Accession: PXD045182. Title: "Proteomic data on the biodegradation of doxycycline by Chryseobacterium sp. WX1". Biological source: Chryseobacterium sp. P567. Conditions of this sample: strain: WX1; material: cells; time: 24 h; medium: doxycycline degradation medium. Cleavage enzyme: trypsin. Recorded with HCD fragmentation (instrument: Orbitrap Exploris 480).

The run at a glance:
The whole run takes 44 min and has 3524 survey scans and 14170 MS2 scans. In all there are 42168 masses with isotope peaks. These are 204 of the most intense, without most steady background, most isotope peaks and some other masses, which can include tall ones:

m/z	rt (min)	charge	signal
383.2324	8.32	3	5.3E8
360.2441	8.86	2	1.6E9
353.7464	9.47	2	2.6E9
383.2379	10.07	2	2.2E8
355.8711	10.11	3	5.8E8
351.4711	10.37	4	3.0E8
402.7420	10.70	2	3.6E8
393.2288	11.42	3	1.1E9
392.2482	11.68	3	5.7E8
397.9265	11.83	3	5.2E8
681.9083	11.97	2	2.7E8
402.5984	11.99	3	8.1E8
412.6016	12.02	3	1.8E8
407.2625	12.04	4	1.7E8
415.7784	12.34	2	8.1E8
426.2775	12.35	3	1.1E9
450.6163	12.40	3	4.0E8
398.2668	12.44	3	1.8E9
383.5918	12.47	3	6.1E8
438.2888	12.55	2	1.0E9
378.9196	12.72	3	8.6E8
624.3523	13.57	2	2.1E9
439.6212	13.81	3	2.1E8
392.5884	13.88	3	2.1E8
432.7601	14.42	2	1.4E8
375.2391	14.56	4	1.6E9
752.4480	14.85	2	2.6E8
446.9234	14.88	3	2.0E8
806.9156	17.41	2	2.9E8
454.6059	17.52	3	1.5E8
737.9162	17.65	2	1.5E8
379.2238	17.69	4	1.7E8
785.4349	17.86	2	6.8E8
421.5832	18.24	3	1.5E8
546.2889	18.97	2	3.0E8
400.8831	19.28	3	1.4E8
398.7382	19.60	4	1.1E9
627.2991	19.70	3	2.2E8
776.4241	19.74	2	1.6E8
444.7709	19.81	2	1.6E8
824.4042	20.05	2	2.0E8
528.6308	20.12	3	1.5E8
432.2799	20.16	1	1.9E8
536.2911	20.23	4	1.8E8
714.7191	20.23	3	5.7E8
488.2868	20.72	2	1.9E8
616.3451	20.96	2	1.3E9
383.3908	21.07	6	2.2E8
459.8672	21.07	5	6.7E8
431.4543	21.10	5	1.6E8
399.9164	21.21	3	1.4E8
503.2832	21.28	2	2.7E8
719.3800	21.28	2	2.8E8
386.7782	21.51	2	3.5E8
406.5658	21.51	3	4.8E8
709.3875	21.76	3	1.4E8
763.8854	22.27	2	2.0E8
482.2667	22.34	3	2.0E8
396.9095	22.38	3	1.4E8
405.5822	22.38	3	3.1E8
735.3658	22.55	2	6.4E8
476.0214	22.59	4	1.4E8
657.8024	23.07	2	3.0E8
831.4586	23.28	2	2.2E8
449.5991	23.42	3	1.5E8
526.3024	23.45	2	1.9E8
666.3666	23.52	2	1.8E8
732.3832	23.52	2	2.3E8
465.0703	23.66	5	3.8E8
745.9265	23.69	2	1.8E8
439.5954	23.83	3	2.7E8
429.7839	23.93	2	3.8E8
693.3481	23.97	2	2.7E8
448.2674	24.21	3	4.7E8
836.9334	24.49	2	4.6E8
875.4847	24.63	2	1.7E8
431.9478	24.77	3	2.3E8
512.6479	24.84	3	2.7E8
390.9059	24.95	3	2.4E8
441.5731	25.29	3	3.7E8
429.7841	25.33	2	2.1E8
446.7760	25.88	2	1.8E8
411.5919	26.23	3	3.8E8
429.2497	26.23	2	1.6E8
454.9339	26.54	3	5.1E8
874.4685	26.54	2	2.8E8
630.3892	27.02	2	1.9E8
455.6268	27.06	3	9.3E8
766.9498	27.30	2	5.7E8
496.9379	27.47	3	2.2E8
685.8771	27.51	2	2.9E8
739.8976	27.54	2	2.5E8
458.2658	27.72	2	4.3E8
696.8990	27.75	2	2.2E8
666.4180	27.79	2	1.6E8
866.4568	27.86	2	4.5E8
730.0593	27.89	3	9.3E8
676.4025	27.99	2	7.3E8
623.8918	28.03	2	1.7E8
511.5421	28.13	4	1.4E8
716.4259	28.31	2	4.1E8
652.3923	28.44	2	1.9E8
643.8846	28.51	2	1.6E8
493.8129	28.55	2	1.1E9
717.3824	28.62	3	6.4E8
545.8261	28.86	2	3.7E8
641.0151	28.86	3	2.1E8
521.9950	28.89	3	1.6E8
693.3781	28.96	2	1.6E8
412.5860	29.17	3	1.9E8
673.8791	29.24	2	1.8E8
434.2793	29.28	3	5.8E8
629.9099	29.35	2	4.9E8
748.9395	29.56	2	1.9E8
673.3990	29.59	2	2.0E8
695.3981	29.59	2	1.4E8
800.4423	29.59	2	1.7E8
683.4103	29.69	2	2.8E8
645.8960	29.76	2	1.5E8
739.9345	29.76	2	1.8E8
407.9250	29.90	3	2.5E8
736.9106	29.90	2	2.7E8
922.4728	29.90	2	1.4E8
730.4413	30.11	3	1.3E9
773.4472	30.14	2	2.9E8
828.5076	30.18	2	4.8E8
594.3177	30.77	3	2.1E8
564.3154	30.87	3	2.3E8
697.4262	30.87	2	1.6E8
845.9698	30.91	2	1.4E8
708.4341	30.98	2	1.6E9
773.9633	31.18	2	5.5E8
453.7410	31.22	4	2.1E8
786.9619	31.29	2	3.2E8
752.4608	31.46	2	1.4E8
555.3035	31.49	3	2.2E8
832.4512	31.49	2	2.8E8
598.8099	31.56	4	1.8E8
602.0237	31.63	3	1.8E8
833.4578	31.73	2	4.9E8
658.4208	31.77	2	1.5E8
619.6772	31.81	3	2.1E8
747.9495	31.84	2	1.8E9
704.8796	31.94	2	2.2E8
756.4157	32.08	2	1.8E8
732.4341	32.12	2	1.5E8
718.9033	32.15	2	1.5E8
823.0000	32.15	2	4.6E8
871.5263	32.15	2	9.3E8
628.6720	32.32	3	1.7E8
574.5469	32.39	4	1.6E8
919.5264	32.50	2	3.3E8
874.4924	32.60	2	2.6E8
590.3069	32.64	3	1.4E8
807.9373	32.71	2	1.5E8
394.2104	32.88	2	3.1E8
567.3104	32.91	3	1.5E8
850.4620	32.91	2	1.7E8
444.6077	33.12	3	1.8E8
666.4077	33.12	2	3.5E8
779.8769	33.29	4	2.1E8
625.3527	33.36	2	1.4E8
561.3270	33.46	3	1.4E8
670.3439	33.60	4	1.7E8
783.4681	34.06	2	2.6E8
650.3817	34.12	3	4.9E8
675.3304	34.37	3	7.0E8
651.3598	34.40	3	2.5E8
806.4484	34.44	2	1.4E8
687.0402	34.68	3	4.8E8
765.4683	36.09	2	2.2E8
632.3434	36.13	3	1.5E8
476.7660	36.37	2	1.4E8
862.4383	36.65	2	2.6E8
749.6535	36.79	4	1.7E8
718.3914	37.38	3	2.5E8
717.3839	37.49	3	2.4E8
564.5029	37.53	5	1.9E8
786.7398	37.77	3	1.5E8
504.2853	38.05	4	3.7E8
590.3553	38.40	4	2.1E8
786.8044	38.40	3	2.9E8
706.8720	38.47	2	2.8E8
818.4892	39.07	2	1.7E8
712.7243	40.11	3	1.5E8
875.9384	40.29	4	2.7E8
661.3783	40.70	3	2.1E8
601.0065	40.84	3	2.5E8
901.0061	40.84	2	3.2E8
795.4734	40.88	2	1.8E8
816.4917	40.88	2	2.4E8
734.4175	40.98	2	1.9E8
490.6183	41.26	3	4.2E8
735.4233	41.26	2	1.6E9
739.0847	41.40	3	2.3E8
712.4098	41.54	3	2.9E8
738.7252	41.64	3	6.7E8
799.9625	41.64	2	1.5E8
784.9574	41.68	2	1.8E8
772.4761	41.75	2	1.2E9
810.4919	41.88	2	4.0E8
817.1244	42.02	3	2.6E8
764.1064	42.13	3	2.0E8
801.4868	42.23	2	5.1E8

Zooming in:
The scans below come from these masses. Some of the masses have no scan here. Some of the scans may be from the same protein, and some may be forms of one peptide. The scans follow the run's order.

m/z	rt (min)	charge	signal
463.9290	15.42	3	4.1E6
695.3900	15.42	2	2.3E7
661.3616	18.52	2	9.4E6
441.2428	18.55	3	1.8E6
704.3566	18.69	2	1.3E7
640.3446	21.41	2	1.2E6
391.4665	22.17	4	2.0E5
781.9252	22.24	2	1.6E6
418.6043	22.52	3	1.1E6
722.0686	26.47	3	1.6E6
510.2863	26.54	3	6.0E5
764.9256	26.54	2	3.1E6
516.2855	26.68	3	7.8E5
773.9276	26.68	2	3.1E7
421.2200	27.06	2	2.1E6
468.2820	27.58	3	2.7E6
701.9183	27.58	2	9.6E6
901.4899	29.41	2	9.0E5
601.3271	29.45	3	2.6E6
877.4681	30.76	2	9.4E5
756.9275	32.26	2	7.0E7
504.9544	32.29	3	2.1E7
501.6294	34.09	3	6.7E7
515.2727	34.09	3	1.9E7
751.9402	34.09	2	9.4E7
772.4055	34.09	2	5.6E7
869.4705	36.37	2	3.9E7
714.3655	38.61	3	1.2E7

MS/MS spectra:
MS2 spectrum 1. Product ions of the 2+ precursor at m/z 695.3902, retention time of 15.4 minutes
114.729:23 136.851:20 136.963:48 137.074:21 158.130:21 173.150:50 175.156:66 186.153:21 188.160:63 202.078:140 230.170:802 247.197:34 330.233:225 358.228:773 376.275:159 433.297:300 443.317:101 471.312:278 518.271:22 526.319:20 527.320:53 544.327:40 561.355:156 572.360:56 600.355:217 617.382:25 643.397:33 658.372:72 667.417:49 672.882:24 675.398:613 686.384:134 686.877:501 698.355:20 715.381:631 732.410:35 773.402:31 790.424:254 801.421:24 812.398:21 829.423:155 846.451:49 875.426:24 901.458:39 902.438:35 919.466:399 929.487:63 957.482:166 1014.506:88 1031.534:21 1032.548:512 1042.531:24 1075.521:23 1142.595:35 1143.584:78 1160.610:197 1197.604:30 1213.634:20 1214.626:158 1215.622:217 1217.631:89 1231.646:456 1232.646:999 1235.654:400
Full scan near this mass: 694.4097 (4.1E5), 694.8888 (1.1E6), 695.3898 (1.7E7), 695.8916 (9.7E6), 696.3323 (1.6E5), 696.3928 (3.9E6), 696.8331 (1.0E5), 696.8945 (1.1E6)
Candidate peptides: {"[+229.1629]-QIEDNQGK[+229.1629]": "near certain"}
From: DUF1599 domain-containing protein (EG352_21685, A0AAD1DY31, Chryseobacterium indologenes)
Peak annotations:
whole tag 230.170
a1 330.233
b1 358.228
y1 376.275
y2 433.297
a2 443.317
b2 471.312
y3-17 544.327
y3 561.355
a3 572.360
b3 600.355
y4-17 658.372
y4 675.398
precursor-18^2+ 686.384
precursor-17^2+ 686.877
b4-17 698.355
b4 715.381
y5-17 773.402
y5 790.424
b5-17 812.398
b5 829.423
y6-18 901.458
y6-17 902.438
y6 919.466
a6 929.487
b6 957.482
b7 1014.506
y7 1032.548

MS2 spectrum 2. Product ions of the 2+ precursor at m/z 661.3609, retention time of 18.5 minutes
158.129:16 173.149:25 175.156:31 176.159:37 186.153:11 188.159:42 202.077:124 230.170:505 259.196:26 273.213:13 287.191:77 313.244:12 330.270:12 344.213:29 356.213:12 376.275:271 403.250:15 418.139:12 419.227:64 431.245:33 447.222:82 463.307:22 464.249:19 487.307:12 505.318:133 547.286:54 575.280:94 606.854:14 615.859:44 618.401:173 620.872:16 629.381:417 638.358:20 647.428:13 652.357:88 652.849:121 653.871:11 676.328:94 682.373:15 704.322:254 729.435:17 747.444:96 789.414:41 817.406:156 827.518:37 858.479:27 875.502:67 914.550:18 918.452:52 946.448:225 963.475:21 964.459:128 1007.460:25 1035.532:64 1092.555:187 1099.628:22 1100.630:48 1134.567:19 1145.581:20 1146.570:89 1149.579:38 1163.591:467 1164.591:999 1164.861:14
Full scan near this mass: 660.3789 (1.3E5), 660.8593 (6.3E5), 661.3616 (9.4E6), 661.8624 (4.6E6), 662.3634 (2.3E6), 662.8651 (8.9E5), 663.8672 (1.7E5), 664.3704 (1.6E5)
Candidate peptides: {"[+229.1629]-GC[+57.0215]QELEK[+229.1629]": "very likely"}
From: Polyketide cyclase (EU348_02945, A0A411DTQ1, Chryseobacterium indologenes)
Peak annotations:
whole tag 230.170
a1 259.196
b1 287.191
y1 376.275
int. C[+57.0215]QE 418.139
a2 419.227
b2 447.222
y2-18 487.307
y2 505.318
a3 547.286
b3 575.280
y3 618.401
precursor-18^2+ 652.357
precursor-17^2+ 652.849
a4 676.328
b4 704.322
y4-18 729.435
y4 747.444
a5 789.414
b5 817.406
y5-17 858.479
y5 875.502
a6 918.452
b6 946.448
y6 1035.532

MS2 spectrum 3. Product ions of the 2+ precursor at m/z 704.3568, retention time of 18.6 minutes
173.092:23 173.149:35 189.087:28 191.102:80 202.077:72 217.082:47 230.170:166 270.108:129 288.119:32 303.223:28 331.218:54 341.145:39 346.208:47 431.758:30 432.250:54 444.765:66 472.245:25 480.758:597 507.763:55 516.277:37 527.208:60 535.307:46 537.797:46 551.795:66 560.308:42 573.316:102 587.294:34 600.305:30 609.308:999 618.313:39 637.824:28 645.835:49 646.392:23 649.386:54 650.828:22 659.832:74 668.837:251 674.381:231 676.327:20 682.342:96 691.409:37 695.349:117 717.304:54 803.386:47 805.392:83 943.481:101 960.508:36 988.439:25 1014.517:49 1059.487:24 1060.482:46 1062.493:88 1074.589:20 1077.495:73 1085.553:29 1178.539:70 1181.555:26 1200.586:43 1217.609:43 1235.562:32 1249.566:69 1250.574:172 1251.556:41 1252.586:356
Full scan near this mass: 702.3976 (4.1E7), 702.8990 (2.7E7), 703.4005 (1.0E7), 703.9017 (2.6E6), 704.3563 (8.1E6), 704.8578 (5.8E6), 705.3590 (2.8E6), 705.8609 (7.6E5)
Candidate peptides: {"[+229.1629]-TGFRPGDAADTA": "near certain"}
From: Large ribosomal subunit protein bL17 (rplQ, A0A0N0ZUD8, Chryseobacterium indologenes)
Peak annotations:
y2-18 173.092
int. DT-28 189.087
y2 191.102
int. DT 217.082
whole tag 230.170
int. PGD 270.108
y3-18 288.119
a1 303.223
b1 331.218
int. PGDA 341.145
b7-17^2+ 472.245
b7^2+ 480.758
b8-17^2+ 507.763
b8^2+ 516.277
int. PGDAAD 527.208
b3 535.307
b9^2+ 551.795
b10-18^2+ 600.305
b10^2+ 609.308
b11-18^2+ 650.828
b11^2+ 659.832
b4-17 674.381
b4 691.409
precursor-18^2+ 695.349
y8 717.304
b7-17 943.481
b7 960.508
b8-17 1014.517
y11-18 1059.487
y11 1077.495
b9-17 1085.553
b10-17 1200.586
b10 1217.609

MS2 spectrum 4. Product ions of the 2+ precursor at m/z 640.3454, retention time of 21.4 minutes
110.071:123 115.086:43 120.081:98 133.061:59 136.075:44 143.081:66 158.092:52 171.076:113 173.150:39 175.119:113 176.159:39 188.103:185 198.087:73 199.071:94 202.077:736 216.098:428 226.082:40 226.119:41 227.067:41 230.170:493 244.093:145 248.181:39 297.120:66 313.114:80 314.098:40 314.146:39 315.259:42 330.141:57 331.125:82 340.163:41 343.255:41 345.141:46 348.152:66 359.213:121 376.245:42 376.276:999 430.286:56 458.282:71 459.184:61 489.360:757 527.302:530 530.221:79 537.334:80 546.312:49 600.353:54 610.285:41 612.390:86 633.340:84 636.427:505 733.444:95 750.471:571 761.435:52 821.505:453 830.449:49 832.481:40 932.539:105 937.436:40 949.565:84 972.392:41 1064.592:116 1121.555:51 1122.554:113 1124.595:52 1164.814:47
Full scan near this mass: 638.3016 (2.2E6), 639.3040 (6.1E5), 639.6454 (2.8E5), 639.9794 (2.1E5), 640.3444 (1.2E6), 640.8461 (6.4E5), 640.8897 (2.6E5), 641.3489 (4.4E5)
Candidate peptides: {"NTDQANFIK[+229.1629]": "near certain"}
From: DUF4350 domain-containing protein (EU348_11945, A0A411DNI7, Chryseobacterium indologenes)
Peak annotations:
imm F 120.081
a2 188.103
b2-18 198.087
b2-17 199.071
b2 216.098
whole tag 230.170
int. DQ 244.093
b3-18 313.114
b3-17 314.098
int. QAN 314.146
b3 331.125
int. TDQ 345.141
y1 376.276
b4 459.184
y2 489.360
b5 530.221
y3 636.427
y4-17 733.444
y4 750.471
y5 821.505
y6-17 932.539
y6 949.565
y7 1064.592

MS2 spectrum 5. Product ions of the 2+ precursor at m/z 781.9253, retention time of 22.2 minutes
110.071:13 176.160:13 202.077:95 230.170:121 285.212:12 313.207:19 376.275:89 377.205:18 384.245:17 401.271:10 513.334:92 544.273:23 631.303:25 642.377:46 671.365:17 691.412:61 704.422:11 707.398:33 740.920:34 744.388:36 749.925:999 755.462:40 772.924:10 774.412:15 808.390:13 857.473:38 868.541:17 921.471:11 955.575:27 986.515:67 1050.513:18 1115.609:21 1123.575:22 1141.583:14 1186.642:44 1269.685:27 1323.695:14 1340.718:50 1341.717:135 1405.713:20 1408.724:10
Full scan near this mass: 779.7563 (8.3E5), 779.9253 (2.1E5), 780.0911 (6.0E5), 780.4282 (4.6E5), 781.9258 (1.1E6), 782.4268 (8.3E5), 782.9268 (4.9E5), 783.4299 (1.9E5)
Candidate peptides: {"[+229.1629]-M[+15.9949]AC[+57.0215]SLIEHK[+229.1629]": "near certain"}
From: Large ribosomal subunit protein bL17 (rplQ, A0A0N0ZUD8, Chryseobacterium indologenes)
Peak annotations:
imm H 110.071
whole tag 230.170
y1 376.275
b1 377.205
b2-64 384.245
y2 513.334
b3-64 544.273
b4-64 631.303
y3 642.377
b5-64 744.388
precursor-64^2+ 749.925
y4 755.462
precursor-18^2+ 772.924
b5 808.390
b6-64 857.473
y5 868.541
b6 921.471
y6 955.575
b7-64 986.515
b7 1050.513
y7 1115.609
b8-64 1123.575
y8 1186.642

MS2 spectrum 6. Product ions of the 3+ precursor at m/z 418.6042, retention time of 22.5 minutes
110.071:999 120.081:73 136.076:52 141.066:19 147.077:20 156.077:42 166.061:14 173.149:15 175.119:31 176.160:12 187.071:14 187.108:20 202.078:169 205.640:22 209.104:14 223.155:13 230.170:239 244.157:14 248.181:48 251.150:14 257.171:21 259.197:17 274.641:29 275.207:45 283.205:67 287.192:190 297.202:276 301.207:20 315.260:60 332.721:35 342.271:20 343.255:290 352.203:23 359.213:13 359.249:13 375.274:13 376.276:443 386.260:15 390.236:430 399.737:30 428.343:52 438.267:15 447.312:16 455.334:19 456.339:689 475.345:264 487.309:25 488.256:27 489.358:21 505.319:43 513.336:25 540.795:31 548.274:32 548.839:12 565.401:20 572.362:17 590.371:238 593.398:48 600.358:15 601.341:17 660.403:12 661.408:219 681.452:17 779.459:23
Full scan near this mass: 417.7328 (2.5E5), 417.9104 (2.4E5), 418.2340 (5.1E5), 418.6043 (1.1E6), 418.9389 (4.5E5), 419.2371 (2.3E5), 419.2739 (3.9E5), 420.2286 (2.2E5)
Candidate peptides: {"[+229.1629]-IIHADVK[+229.1629]": "near certain"}
From: Aminoglycoside phosphotransferase family protein (EU348_10160, A0A411DMD0, Chryseobacterium indologenes)
Peak annotations:
imm H 110.071
int. AD 187.071
int. HA 209.104
int. IH-28 223.155
whole tag 230.170
int. IH 251.150
b3^2+ 297.202
a1 315.260
b4^2+ 332.721
b1 343.255
y1-17 359.249
y1 376.276
b5^2+ 390.236
y5^2+ 399.737
a2 428.343
b2 456.339
y2 475.345
a3 565.401
y3-18 572.362
y3 590.371
b3 593.398
y4 661.408
b5 779.459

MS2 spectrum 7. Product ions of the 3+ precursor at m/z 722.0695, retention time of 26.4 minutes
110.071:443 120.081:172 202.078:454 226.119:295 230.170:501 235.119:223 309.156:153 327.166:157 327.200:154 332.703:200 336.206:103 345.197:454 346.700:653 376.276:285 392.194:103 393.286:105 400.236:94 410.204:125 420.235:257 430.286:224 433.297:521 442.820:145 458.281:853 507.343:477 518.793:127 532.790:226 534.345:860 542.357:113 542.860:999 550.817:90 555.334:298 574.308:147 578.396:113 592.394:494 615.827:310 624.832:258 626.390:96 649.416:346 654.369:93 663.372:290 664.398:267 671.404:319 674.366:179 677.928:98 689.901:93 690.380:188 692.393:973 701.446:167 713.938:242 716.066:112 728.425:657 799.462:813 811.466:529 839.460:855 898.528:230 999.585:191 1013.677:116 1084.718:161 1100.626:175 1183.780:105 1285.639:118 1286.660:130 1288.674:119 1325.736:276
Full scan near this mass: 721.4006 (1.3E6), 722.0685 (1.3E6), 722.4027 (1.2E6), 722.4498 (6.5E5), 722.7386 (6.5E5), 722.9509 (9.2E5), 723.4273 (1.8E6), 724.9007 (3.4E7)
Candidate peptides: {"[+229.1629]-DIPHFPQTTVAGHTGK[+229.1629]": "near certain"}
From: a variant or close relative of Purine nucleoside phosphorylase (EG352_12140, A0A3G5YZM3, Chryseobacterium indologenes)
Peak annotations:
imm H 110.071
imm F 120.081
int. PQ 226.119
whole tag 230.170
int. PH 235.119
int. PQT-18 309.156
int. PQT 327.166
y4-18^2+ 327.200
y4^2+ 336.206
b1 345.197
b4^2+ 346.700
y1 376.276
y6^2+ 400.236
b5^2+ 420.235
a2 430.286
y2 433.297
b2 458.281
b7^2+ 532.790
y3 534.345
y9^2+ 550.817
b3 555.334
b8-18^2+ 574.308
b9-18^2+ 624.832
y11^2+ 663.372
a4 664.398
y4 671.404
b10-18^2+ 674.366
b4 692.393
precursor-18^3+ 716.066
y5 728.425
y6 799.462
a5 811.466
b5 839.460
y7 898.528
y8 999.585
y9 1100.626
y11 1325.736

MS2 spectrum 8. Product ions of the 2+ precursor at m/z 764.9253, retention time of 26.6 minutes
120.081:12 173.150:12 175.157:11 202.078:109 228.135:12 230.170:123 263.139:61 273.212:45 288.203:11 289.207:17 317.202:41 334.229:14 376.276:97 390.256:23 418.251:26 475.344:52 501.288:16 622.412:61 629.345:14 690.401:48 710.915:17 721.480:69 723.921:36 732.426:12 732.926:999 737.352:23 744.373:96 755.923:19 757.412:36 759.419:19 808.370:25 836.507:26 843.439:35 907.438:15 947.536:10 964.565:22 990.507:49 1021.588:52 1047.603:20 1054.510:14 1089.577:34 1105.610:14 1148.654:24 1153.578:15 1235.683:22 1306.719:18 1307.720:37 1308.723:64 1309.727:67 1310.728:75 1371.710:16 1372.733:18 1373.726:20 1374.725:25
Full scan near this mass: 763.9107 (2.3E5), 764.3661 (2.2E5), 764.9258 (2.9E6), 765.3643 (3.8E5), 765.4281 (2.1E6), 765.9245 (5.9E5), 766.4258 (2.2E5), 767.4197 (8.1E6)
Candidate peptides: {"[+229.1629]-STM[+15.9949]QDVFVK[+229.1629]": "near certain"}
From: YceI family protein (EG352_21565, A0AAD0Z3Z6, Chryseobacterium indologenes)
Peak annotations:
imm F 120.081
whole tag 230.170
a1 289.207
b1 317.202
y1 376.276
a2 390.256
b2 418.251
y2 475.344
b3-64 501.288
y3 622.412
b4-64 629.345
y4 721.480
precursor-64^2+ 732.926
b5-64 744.373
precursor-18^2+ 755.923
b5 808.370
y5 836.507
b6-64 843.439
b6 907.438
y6-17 947.536
y6 964.565
b7-64 990.507
y7-64 1047.603
b7 1054.510
b8-64 1089.577
y8-64 1148.654
b8 1153.578

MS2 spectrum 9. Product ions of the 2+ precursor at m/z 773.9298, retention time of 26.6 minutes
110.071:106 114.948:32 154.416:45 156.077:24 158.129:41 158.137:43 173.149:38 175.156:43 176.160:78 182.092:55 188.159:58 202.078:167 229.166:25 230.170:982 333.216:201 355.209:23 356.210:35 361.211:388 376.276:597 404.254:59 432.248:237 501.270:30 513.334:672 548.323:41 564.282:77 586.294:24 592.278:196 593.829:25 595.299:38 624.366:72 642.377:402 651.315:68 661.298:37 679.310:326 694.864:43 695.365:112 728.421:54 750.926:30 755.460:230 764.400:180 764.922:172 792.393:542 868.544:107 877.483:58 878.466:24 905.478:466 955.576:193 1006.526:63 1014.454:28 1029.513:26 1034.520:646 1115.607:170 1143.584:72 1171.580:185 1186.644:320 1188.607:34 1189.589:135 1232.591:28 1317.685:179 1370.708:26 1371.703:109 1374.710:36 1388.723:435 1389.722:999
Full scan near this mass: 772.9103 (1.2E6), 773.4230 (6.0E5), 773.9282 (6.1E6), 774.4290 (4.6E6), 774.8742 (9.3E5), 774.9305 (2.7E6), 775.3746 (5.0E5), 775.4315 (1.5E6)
Against scan 5, the neutral mass is about 15.99 Da lighter. The peaks in common include scan 5's y1, y2, y3, y4, y5, y6, y7 and y8. Shifted by that mass: scan 5's b1 to 361.211, b5 to 792.393, b6 to 905.478, b7 to 1034.520.
Candidate peptides: {"[+229.1629]-MAC[+57.0215]SLIEHK[+229.1629]": "near certain"}
From: Large ribosomal subunit protein bL17 (rplQ, A0A0N0ZUD8, Chryseobacterium indologenes)
Peak annotations:
imm H 110.071
whole tag 230.170
a1 333.216
b1 361.211
y1 376.276
a2 404.254
b2 432.248
y2 513.334
a3 564.282
b8^2+ 586.294
b3 592.278
y8^2+ 593.829
y3-18 624.366
y3 642.377
a4 651.315
b4-18 661.298
b4 679.310
y4 755.460
a5 764.400
precursor-18^2+ 764.922
b5 792.393
y5 868.544
a6 877.483
b6 905.478
y6 955.576
a7 1006.526
b7 1034.520
y7 1115.607
a8 1143.584
b8 1171.580
y8 1186.644

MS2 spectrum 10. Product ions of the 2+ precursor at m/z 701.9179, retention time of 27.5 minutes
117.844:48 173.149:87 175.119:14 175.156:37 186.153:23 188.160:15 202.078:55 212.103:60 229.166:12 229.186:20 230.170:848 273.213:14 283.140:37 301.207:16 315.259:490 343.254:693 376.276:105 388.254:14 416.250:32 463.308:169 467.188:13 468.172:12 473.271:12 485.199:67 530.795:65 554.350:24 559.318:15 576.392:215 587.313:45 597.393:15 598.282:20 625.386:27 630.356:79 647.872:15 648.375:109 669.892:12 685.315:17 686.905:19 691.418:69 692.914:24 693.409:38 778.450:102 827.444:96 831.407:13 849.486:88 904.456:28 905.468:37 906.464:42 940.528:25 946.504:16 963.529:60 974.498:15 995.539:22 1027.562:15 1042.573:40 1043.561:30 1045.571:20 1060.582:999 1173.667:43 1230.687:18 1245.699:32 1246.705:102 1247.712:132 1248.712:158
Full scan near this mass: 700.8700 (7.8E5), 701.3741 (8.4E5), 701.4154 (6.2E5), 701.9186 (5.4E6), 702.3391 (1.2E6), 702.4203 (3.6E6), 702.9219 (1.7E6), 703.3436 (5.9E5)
Candidate peptides: {"[+229.1629]-IPNASDISK[+229.1629]": "near certain"}
From: HmuY protein (EU348_08885, A0A411DLP6, Chryseobacterium indologenes)
Peak annotations:
int. PN 212.103
whole tag 230.170
int. PNA 283.140
a1 315.259
b1 343.254
y1 376.276
y2 463.308
int. PNASD 485.199
y8^2+ 530.795
b3 554.350
y3 576.392
a4 597.393
int. PNASDI 598.282
b4 625.386
y4 691.418
precursor-18^2+ 692.914
precursor-17^2+ 693.409
y5 778.450
b6 827.444
y6 849.486
b7 940.528
y7-17 946.504
y7 963.529
b8 1027.562
y8-18 1042.573
y8-17 1043.561
y8 1060.582

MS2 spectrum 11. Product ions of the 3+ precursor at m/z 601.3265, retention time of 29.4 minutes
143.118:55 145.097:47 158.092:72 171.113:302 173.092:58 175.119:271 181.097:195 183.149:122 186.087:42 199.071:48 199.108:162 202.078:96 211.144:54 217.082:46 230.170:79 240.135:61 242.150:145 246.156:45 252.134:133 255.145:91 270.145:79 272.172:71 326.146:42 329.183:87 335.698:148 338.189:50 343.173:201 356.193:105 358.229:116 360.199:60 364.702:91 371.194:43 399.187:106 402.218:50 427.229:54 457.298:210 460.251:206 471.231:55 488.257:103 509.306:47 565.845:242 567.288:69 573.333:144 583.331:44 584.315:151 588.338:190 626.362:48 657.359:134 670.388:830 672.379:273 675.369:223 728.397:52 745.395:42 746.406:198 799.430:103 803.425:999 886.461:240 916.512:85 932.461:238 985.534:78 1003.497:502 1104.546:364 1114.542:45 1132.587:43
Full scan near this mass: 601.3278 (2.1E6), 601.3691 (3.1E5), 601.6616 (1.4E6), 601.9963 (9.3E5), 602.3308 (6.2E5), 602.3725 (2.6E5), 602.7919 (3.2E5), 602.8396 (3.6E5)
Candidate peptides: {"[+229.1629]-QVMSAGLSEPLSTPR": "near certain"}
From: Ribosome maturation factor RimP (rimP, A0A411DR22, Chryseobacterium indologenes)
Peak annotations:
int. GL-28 143.118
y1-17 158.092
int. GL 171.113
y1 175.119
int. TP-18 181.097
int. PL-28 183.149
int. SE-18 199.071
int. TP 199.108
int. PL 211.144
int. SE 217.082
whole tag 230.170
int. AGL 242.150
y2-17 255.145
y2 272.172
int. SAGL 329.183
y6^2+ 335.698
y3-17 356.193
b1 358.229
b2 457.298
y4 460.251
y5 573.333
b3 588.338
b4-18 657.359
y6 670.388
b4 675.369
b5-18 728.397
b5 746.406
y7 799.430
b6 803.425
y8 886.461
b7 916.512
b8-18 985.534
b9 1132.587

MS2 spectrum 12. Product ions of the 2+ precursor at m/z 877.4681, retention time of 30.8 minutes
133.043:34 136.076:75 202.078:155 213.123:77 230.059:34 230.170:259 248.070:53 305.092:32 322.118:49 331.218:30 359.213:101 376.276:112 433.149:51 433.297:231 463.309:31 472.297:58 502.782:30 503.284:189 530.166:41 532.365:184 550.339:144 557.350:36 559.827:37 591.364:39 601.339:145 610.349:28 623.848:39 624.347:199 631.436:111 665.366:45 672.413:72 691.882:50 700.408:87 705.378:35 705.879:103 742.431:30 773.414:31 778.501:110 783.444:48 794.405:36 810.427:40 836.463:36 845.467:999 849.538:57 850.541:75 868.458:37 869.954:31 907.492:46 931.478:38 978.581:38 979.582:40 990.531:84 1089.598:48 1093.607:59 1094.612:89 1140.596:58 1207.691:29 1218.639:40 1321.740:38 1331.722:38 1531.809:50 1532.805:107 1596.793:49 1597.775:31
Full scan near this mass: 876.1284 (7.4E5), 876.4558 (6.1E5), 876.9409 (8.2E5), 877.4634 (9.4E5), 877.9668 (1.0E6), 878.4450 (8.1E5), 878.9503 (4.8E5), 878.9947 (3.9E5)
Candidate peptides: {"[+229.1629]-EIEVM[+15.9949]LEDSSK[+229.1629]": "near certain"}
From: Ribosome maturation factor RimP (rimP, A0A411DR22, Chryseobacterium indologenes)
Peak annotations:
whole tag 230.170
a1 331.218
b1 359.213
y1 376.276
y2 463.309
b2 472.297
y3 550.339
b3 601.339
y4 665.366
a4 672.413
b4 700.408
b5-64 783.444
y5 794.405
precursor-64^2+ 845.467
precursor-18^2+ 868.458
y6 907.492
y7-64 990.531
y8-64 1089.598
b8-64 1140.596
y9-64 1218.639
y10-64 1331.722

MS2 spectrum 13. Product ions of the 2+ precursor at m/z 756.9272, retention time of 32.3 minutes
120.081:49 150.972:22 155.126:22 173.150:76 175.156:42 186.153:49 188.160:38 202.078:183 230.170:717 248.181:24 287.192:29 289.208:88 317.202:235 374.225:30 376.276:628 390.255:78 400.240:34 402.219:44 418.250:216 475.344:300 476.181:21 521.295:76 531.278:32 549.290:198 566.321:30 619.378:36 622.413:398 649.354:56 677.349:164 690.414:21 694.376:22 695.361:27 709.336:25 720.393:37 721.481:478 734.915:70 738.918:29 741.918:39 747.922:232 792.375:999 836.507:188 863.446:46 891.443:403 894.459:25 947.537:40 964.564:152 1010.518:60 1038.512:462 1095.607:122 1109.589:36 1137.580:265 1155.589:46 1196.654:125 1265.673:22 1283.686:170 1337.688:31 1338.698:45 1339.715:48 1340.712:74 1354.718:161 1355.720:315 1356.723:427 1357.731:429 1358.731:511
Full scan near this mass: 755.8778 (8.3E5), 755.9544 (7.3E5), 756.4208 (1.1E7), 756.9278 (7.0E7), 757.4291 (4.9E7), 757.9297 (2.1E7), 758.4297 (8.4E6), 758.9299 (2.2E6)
Relative to scan 8, the neutral mass is about 16.00 Da lighter. Recurring here: that scan's b1, b2, y1, y2, y3, y4, y5 and y6. Shifted by that mass: that scan's b5 to 792.375, b6 to 891.443, b7 to 1038.512, b8 to 1137.580.
Candidate peptides: {"[+229.1629]-STMQDVFVK[+229.1629]": "near certain"}
From: YceI family protein (EG352_21565, A0AAD0Z3Z6, Chryseobacterium indologenes)
Peak annotations:
imm F 120.081
whole tag 230.170
a1 289.208
b1 317.202
y1 376.276
a2 390.255
b2-18 400.240
b2 418.250
y2 475.344
int. TMQD 476.181
a3 521.295
b3-18 531.278
b3 549.290
y3 622.413
a4 649.354
b4 677.349
y4 721.481
precursor-18^2+ 747.922
b5 792.375
y5 836.507
a6 863.446
b6 891.443
y6-17 947.537
y6 964.564
a7 1010.518
b7 1038.512
y7 1095.607
a8 1109.589
b8 1137.580
y8 1196.654

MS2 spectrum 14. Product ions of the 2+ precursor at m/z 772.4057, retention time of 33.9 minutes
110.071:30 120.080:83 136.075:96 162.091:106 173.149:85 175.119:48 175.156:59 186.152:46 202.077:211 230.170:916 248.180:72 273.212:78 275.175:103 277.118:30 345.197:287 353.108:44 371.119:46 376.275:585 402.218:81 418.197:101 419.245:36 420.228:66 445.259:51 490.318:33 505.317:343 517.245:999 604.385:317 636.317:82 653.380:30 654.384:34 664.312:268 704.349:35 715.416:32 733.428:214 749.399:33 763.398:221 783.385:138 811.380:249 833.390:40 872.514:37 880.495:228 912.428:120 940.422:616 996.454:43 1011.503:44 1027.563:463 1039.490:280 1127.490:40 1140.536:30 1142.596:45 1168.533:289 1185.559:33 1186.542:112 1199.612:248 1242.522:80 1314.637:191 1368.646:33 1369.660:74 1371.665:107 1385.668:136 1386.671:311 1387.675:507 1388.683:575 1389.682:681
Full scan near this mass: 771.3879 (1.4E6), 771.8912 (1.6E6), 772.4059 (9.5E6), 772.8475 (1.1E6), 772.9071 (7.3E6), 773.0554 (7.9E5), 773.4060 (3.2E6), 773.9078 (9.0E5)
Candidate peptides: {"[+229.1629]-N[+0.9840]GDFFEVEK[+229.1629]": "near certain"}
From: YceI family protein (EG352_21565, A0AAD0Z3Z6, Chryseobacterium indologenes)
Peak annotations:
imm F 120.080
whole tag 230.170
int. FE 277.118
b1 345.197
y1 376.275
b2 402.218
y2 505.317
b3 517.245
y3 604.385
a4 636.317
b4 664.312
y4-18 715.416
y4 733.428
precursor-18^2+ 763.398
a5 783.385
b5 811.380
y5 880.495
a6 912.428
b6 940.422
a7 1011.503
y6 1027.563
b7 1039.490
a8 1140.536
y7 1142.596
b8 1168.533
y8 1199.612

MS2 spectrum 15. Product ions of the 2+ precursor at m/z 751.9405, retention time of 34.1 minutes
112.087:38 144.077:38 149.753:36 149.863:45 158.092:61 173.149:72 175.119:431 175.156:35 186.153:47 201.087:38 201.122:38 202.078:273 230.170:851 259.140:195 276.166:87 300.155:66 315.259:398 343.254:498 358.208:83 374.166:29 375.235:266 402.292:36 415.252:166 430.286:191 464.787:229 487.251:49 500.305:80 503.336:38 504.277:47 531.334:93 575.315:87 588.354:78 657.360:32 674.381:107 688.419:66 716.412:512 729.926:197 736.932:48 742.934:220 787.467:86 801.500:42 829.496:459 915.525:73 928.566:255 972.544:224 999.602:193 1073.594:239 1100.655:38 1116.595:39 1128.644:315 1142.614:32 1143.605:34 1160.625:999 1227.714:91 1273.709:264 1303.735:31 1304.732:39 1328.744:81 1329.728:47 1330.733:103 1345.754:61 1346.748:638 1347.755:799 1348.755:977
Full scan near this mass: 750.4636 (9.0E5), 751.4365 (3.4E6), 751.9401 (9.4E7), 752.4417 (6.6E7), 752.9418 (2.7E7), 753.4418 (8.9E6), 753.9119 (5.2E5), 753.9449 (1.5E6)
Candidate peptides: {"[+229.1629]-ISTGQIVAEVTR": "near certain"}
From: Siderophore-interacting protein (EU348_09345, A0A411DLY3, Chryseobacterium indologenes)
Peak annotations:
imm R-17 112.087
y1-17 158.092
y1 175.119
int. AE 201.087
int. VT 201.122
whole tag 230.170
y2-17 259.140
y2 276.166
int. VAE 300.155
a1 315.259
b1 343.254
y3-17 358.208
int. STGQ 374.166
y3 375.235
a2 402.292
b2 430.286
y4-17 487.251
a3 503.336
y4 504.277
b3 531.334
y5 575.315
b4 588.354
y6-17 657.360
y6 674.381
a5 688.419
b5 716.412
precursor-18^2+ 742.934
y7 787.467
a6 801.500
b6 829.496
y8 915.525
b7 928.566
y9 972.544
b8 999.602
y10 1073.594
a9 1100.655
b9 1128.644
y11-18 1142.614
y11-17 1143.605
y11 1160.625
b10 1227.714

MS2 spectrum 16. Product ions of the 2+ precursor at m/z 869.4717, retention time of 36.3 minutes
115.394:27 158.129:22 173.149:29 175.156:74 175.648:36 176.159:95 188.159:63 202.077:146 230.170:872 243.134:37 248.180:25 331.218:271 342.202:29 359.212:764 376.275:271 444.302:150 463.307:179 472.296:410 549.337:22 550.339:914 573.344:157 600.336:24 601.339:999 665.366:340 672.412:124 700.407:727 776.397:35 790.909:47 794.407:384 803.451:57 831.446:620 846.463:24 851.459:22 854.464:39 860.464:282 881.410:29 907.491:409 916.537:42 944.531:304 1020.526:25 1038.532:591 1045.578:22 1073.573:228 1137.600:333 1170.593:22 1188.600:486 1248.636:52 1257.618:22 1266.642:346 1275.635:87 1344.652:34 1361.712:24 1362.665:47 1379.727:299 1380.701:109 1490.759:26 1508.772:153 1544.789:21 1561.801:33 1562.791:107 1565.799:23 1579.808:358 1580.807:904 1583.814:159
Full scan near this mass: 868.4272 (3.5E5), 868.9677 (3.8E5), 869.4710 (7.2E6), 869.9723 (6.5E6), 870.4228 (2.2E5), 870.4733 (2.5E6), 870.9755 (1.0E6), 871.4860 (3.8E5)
Against scan 12, this peptide measures about 15.99 Da lighter. Recurring here: that scan's b3, b4, y1, y2, y3, y4, y5 and y6.
Candidate peptides: {"[+229.1629]-EIEVMLEDSSK[+229.1629]": "near certain"}
From: Ribosome maturation factor RimP (rimP, A0A411DR22, Chryseobacterium indologenes)
Peak annotations:
whole tag 230.170
int. IE 243.134
a1 331.218
int. IEV 342.202
b1 359.212
y1 376.275
a2 444.302
y2 463.307
b2 472.296
y3 550.339
a3 573.344
b3 601.339
y4 665.366
a4 672.412
b4 700.407
y5-18 776.397
y5 794.407
a5 803.451
b5 831.446
precursor-18^2+ 860.464
y6 907.491
a6 916.537
b6 944.531
y7-18 1020.526
y7 1038.532
a7 1045.578
b7 1073.573
y8 1137.600
b8-18 1170.593
b8 1188.600
y9-18 1248.636
b9-18 1257.618
y9 1266.642
b9 1275.635
b10-18 1344.652
y10-18 1361.712
b10 1362.665
y10 1379.727

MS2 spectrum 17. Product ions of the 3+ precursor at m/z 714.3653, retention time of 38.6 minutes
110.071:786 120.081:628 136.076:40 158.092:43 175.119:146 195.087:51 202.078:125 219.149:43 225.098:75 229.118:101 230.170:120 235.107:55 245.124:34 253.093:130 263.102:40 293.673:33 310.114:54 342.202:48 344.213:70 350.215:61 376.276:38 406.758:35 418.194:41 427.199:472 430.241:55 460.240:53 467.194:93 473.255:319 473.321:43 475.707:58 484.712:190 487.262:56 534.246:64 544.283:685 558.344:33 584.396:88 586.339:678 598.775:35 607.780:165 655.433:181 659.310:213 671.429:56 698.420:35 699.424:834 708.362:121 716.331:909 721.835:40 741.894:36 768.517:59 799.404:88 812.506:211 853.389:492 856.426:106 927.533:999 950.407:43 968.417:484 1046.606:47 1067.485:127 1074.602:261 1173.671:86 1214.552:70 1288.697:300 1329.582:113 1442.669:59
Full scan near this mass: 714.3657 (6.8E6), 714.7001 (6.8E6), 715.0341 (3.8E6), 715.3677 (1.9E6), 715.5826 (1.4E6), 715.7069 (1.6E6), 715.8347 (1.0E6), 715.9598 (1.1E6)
Candidate peptides: {"[+229.1629]-NELIIDFVDHGDGGPASR": "near certain"}
From: Siderophore-interacting protein (EU348_09345, A0A411DLY3, Chryseobacterium indologenes)
Peak annotations:
imm H 110.071
imm F 120.081
y1-17 158.092
y1 175.119
int. HG 195.087
int. DH-28 225.098
int. ID 229.118
whole tag 230.170
int. DF-28 235.107
y2-17 245.124
int. DH 253.093
int. DF 263.102
int. DHG 310.114
int. IID 342.202
b1 344.213
y9-18^2+ 418.194
y9^2+ 427.199
y4 430.241
b2 473.255
y10-18^2+ 475.707
y10^2+ 484.712
y5 487.262
y11^2+ 534.246
y6 544.283
a3 558.344
b3 586.339
y12-18^2+ 598.775
y12^2+ 607.780
y7 659.310
a4 671.429
b4 699.424
precursor-18^3+ 708.362
y8 716.331
y14^2+ 721.835
b11^2+ 741.894
b12^2+ 799.404
b5 812.506
y9 853.389
b14^2+ 856.426
b6 927.533
y10-18 950.407
y10 968.417
a7 1046.606
y11 1067.485
b7 1074.602
b8 1173.671
y12 1214.552
b9 1288.697
y13 1329.582
y14 1442.669

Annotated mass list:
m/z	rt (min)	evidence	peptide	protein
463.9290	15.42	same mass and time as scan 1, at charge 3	[+229.1629]-QIEDNQGK[+229.1629]	DUF1599 domain-containing protein (A0AAD1DY31)
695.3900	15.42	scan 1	[+229.1629]-QIEDNQGK[+229.1629]	DUF1599 domain-containing protein (A0AAD1DY31)
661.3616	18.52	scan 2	[+229.1629]-GC[+57.0215]QELEK[+229.1629]	Polyketide cyclase (A0A411DTQ1)
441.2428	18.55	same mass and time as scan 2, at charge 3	[+229.1629]-GC[+57.0215]QELEK[+229.1629]	Polyketide cyclase (A0A411DTQ1)
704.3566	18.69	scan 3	[+229.1629]-TGFRPGDAADTA	rplQ
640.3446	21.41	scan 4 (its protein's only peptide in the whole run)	NTDQANFIK[+229.1629]	DUF4350 domain-containing protein (A0A411DNI7) (rests on one peptide)
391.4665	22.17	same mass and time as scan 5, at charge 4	[+229.1629]-M[+15.9949]AC[+57.0215]SLIEHK[+229.1629]	rplQ
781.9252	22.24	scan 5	[+229.1629]-M[+15.9949]AC[+57.0215]SLIEHK[+229.1629]	rplQ
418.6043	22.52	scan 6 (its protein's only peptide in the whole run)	[+229.1629]-IIHADVK[+229.1629]	Aminoglycoside phosphotransferase family protein (A0A411DMD0) (rests on one peptide)
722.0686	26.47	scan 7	[+229.1629]-DIPHFPQTTVAGHTGK[+229.1629]	a variant or close relative of Purine nucleoside phosphorylase (A0A3G5YZM3)
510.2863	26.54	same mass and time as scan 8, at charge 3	[+229.1629]-STM[+15.9949]QDVFVK[+229.1629]	YceI family protein (A0AAD0Z3Z6)
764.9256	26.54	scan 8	[+229.1629]-STM[+15.9949]QDVFVK[+229.1629]	YceI family protein (A0AAD0Z3Z6)
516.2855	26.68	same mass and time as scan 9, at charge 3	[+229.1629]-MAC[+57.0215]SLIEHK[+229.1629]	rplQ
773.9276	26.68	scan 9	[+229.1629]-MAC[+57.0215]SLIEHK[+229.1629]	rplQ
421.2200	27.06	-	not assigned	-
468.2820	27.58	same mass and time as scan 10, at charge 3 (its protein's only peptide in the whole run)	[+229.1629]-IPNASDISK[+229.1629]	HmuY protein (A0A411DLP6) (rests on one peptide)
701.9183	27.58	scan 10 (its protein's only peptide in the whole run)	[+229.1629]-IPNASDISK[+229.1629]	HmuY protein (A0A411DLP6) (rests on one peptide)
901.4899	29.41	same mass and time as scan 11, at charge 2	[+229.1629]-QVMSAGLSEPLSTPR	rimP
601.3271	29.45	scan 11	[+229.1629]-QVMSAGLSEPLSTPR	rimP
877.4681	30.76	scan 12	[+229.1629]-EIEVM[+15.9949]LEDSSK[+229.1629]	rimP
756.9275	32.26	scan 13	[+229.1629]-STMQDVFVK[+229.1629]	YceI family protein (A0AAD0Z3Z6)
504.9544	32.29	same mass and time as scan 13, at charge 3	[+229.1629]-STMQDVFVK[+229.1629]	YceI family protein (A0AAD0Z3Z6)
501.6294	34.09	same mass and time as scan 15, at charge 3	[+229.1629]-ISTGQIVAEVTR	Siderophore-interacting protein (A0A411DLY3)
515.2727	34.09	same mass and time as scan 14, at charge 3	[+229.1629]-N[+0.9840]GDFFEVEK[+229.1629]	YceI family protein (A0AAD0Z3Z6)
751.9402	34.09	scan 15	[+229.1629]-ISTGQIVAEVTR	Siderophore-interacting protein (A0A411DLY3)
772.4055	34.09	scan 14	[+229.1629]-N[+0.9840]GDFFEVEK[+229.1629]	YceI family protein (A0AAD0Z3Z6)
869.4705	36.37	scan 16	[+229.1629]-EIEVMLEDSSK[+229.1629]	rimP
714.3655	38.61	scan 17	[+229.1629]-NELIIDFVDHGDGGPASR	Siderophore-interacting protein (A0A411DLY3)

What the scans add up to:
- Scans 3, 5 and 9: 2 peptides of Large ribosomal subunit protein bL17 (rplQ, A0A0N0ZUD8, Chryseobacterium indologenes). These scans cover residues 24-32 and 100-111 of its 175 residues.
- Scans 8, 13 and 14: 2 peptides of YceI family protein (EG352_21565, A0AAD0Z3Z6, Chryseobacterium indologenes). These scans cover residues 91-99 and 168-176 of its 188 residues.
- Scans 11, 12 and 16: 2 peptides of Ribosome maturation factor RimP (rimP, A0A411DR22, Chryseobacterium indologenes). These scans cover residues 70-84 and 93-103 of its 155 residues.
- Scans 15 and 17: 2 peptides of Siderophore-interacting protein (EU348_09345, A0A411DLY3, Chryseobacterium indologenes). These scans cover residues 4-15 and 92-109 of its 270 residues.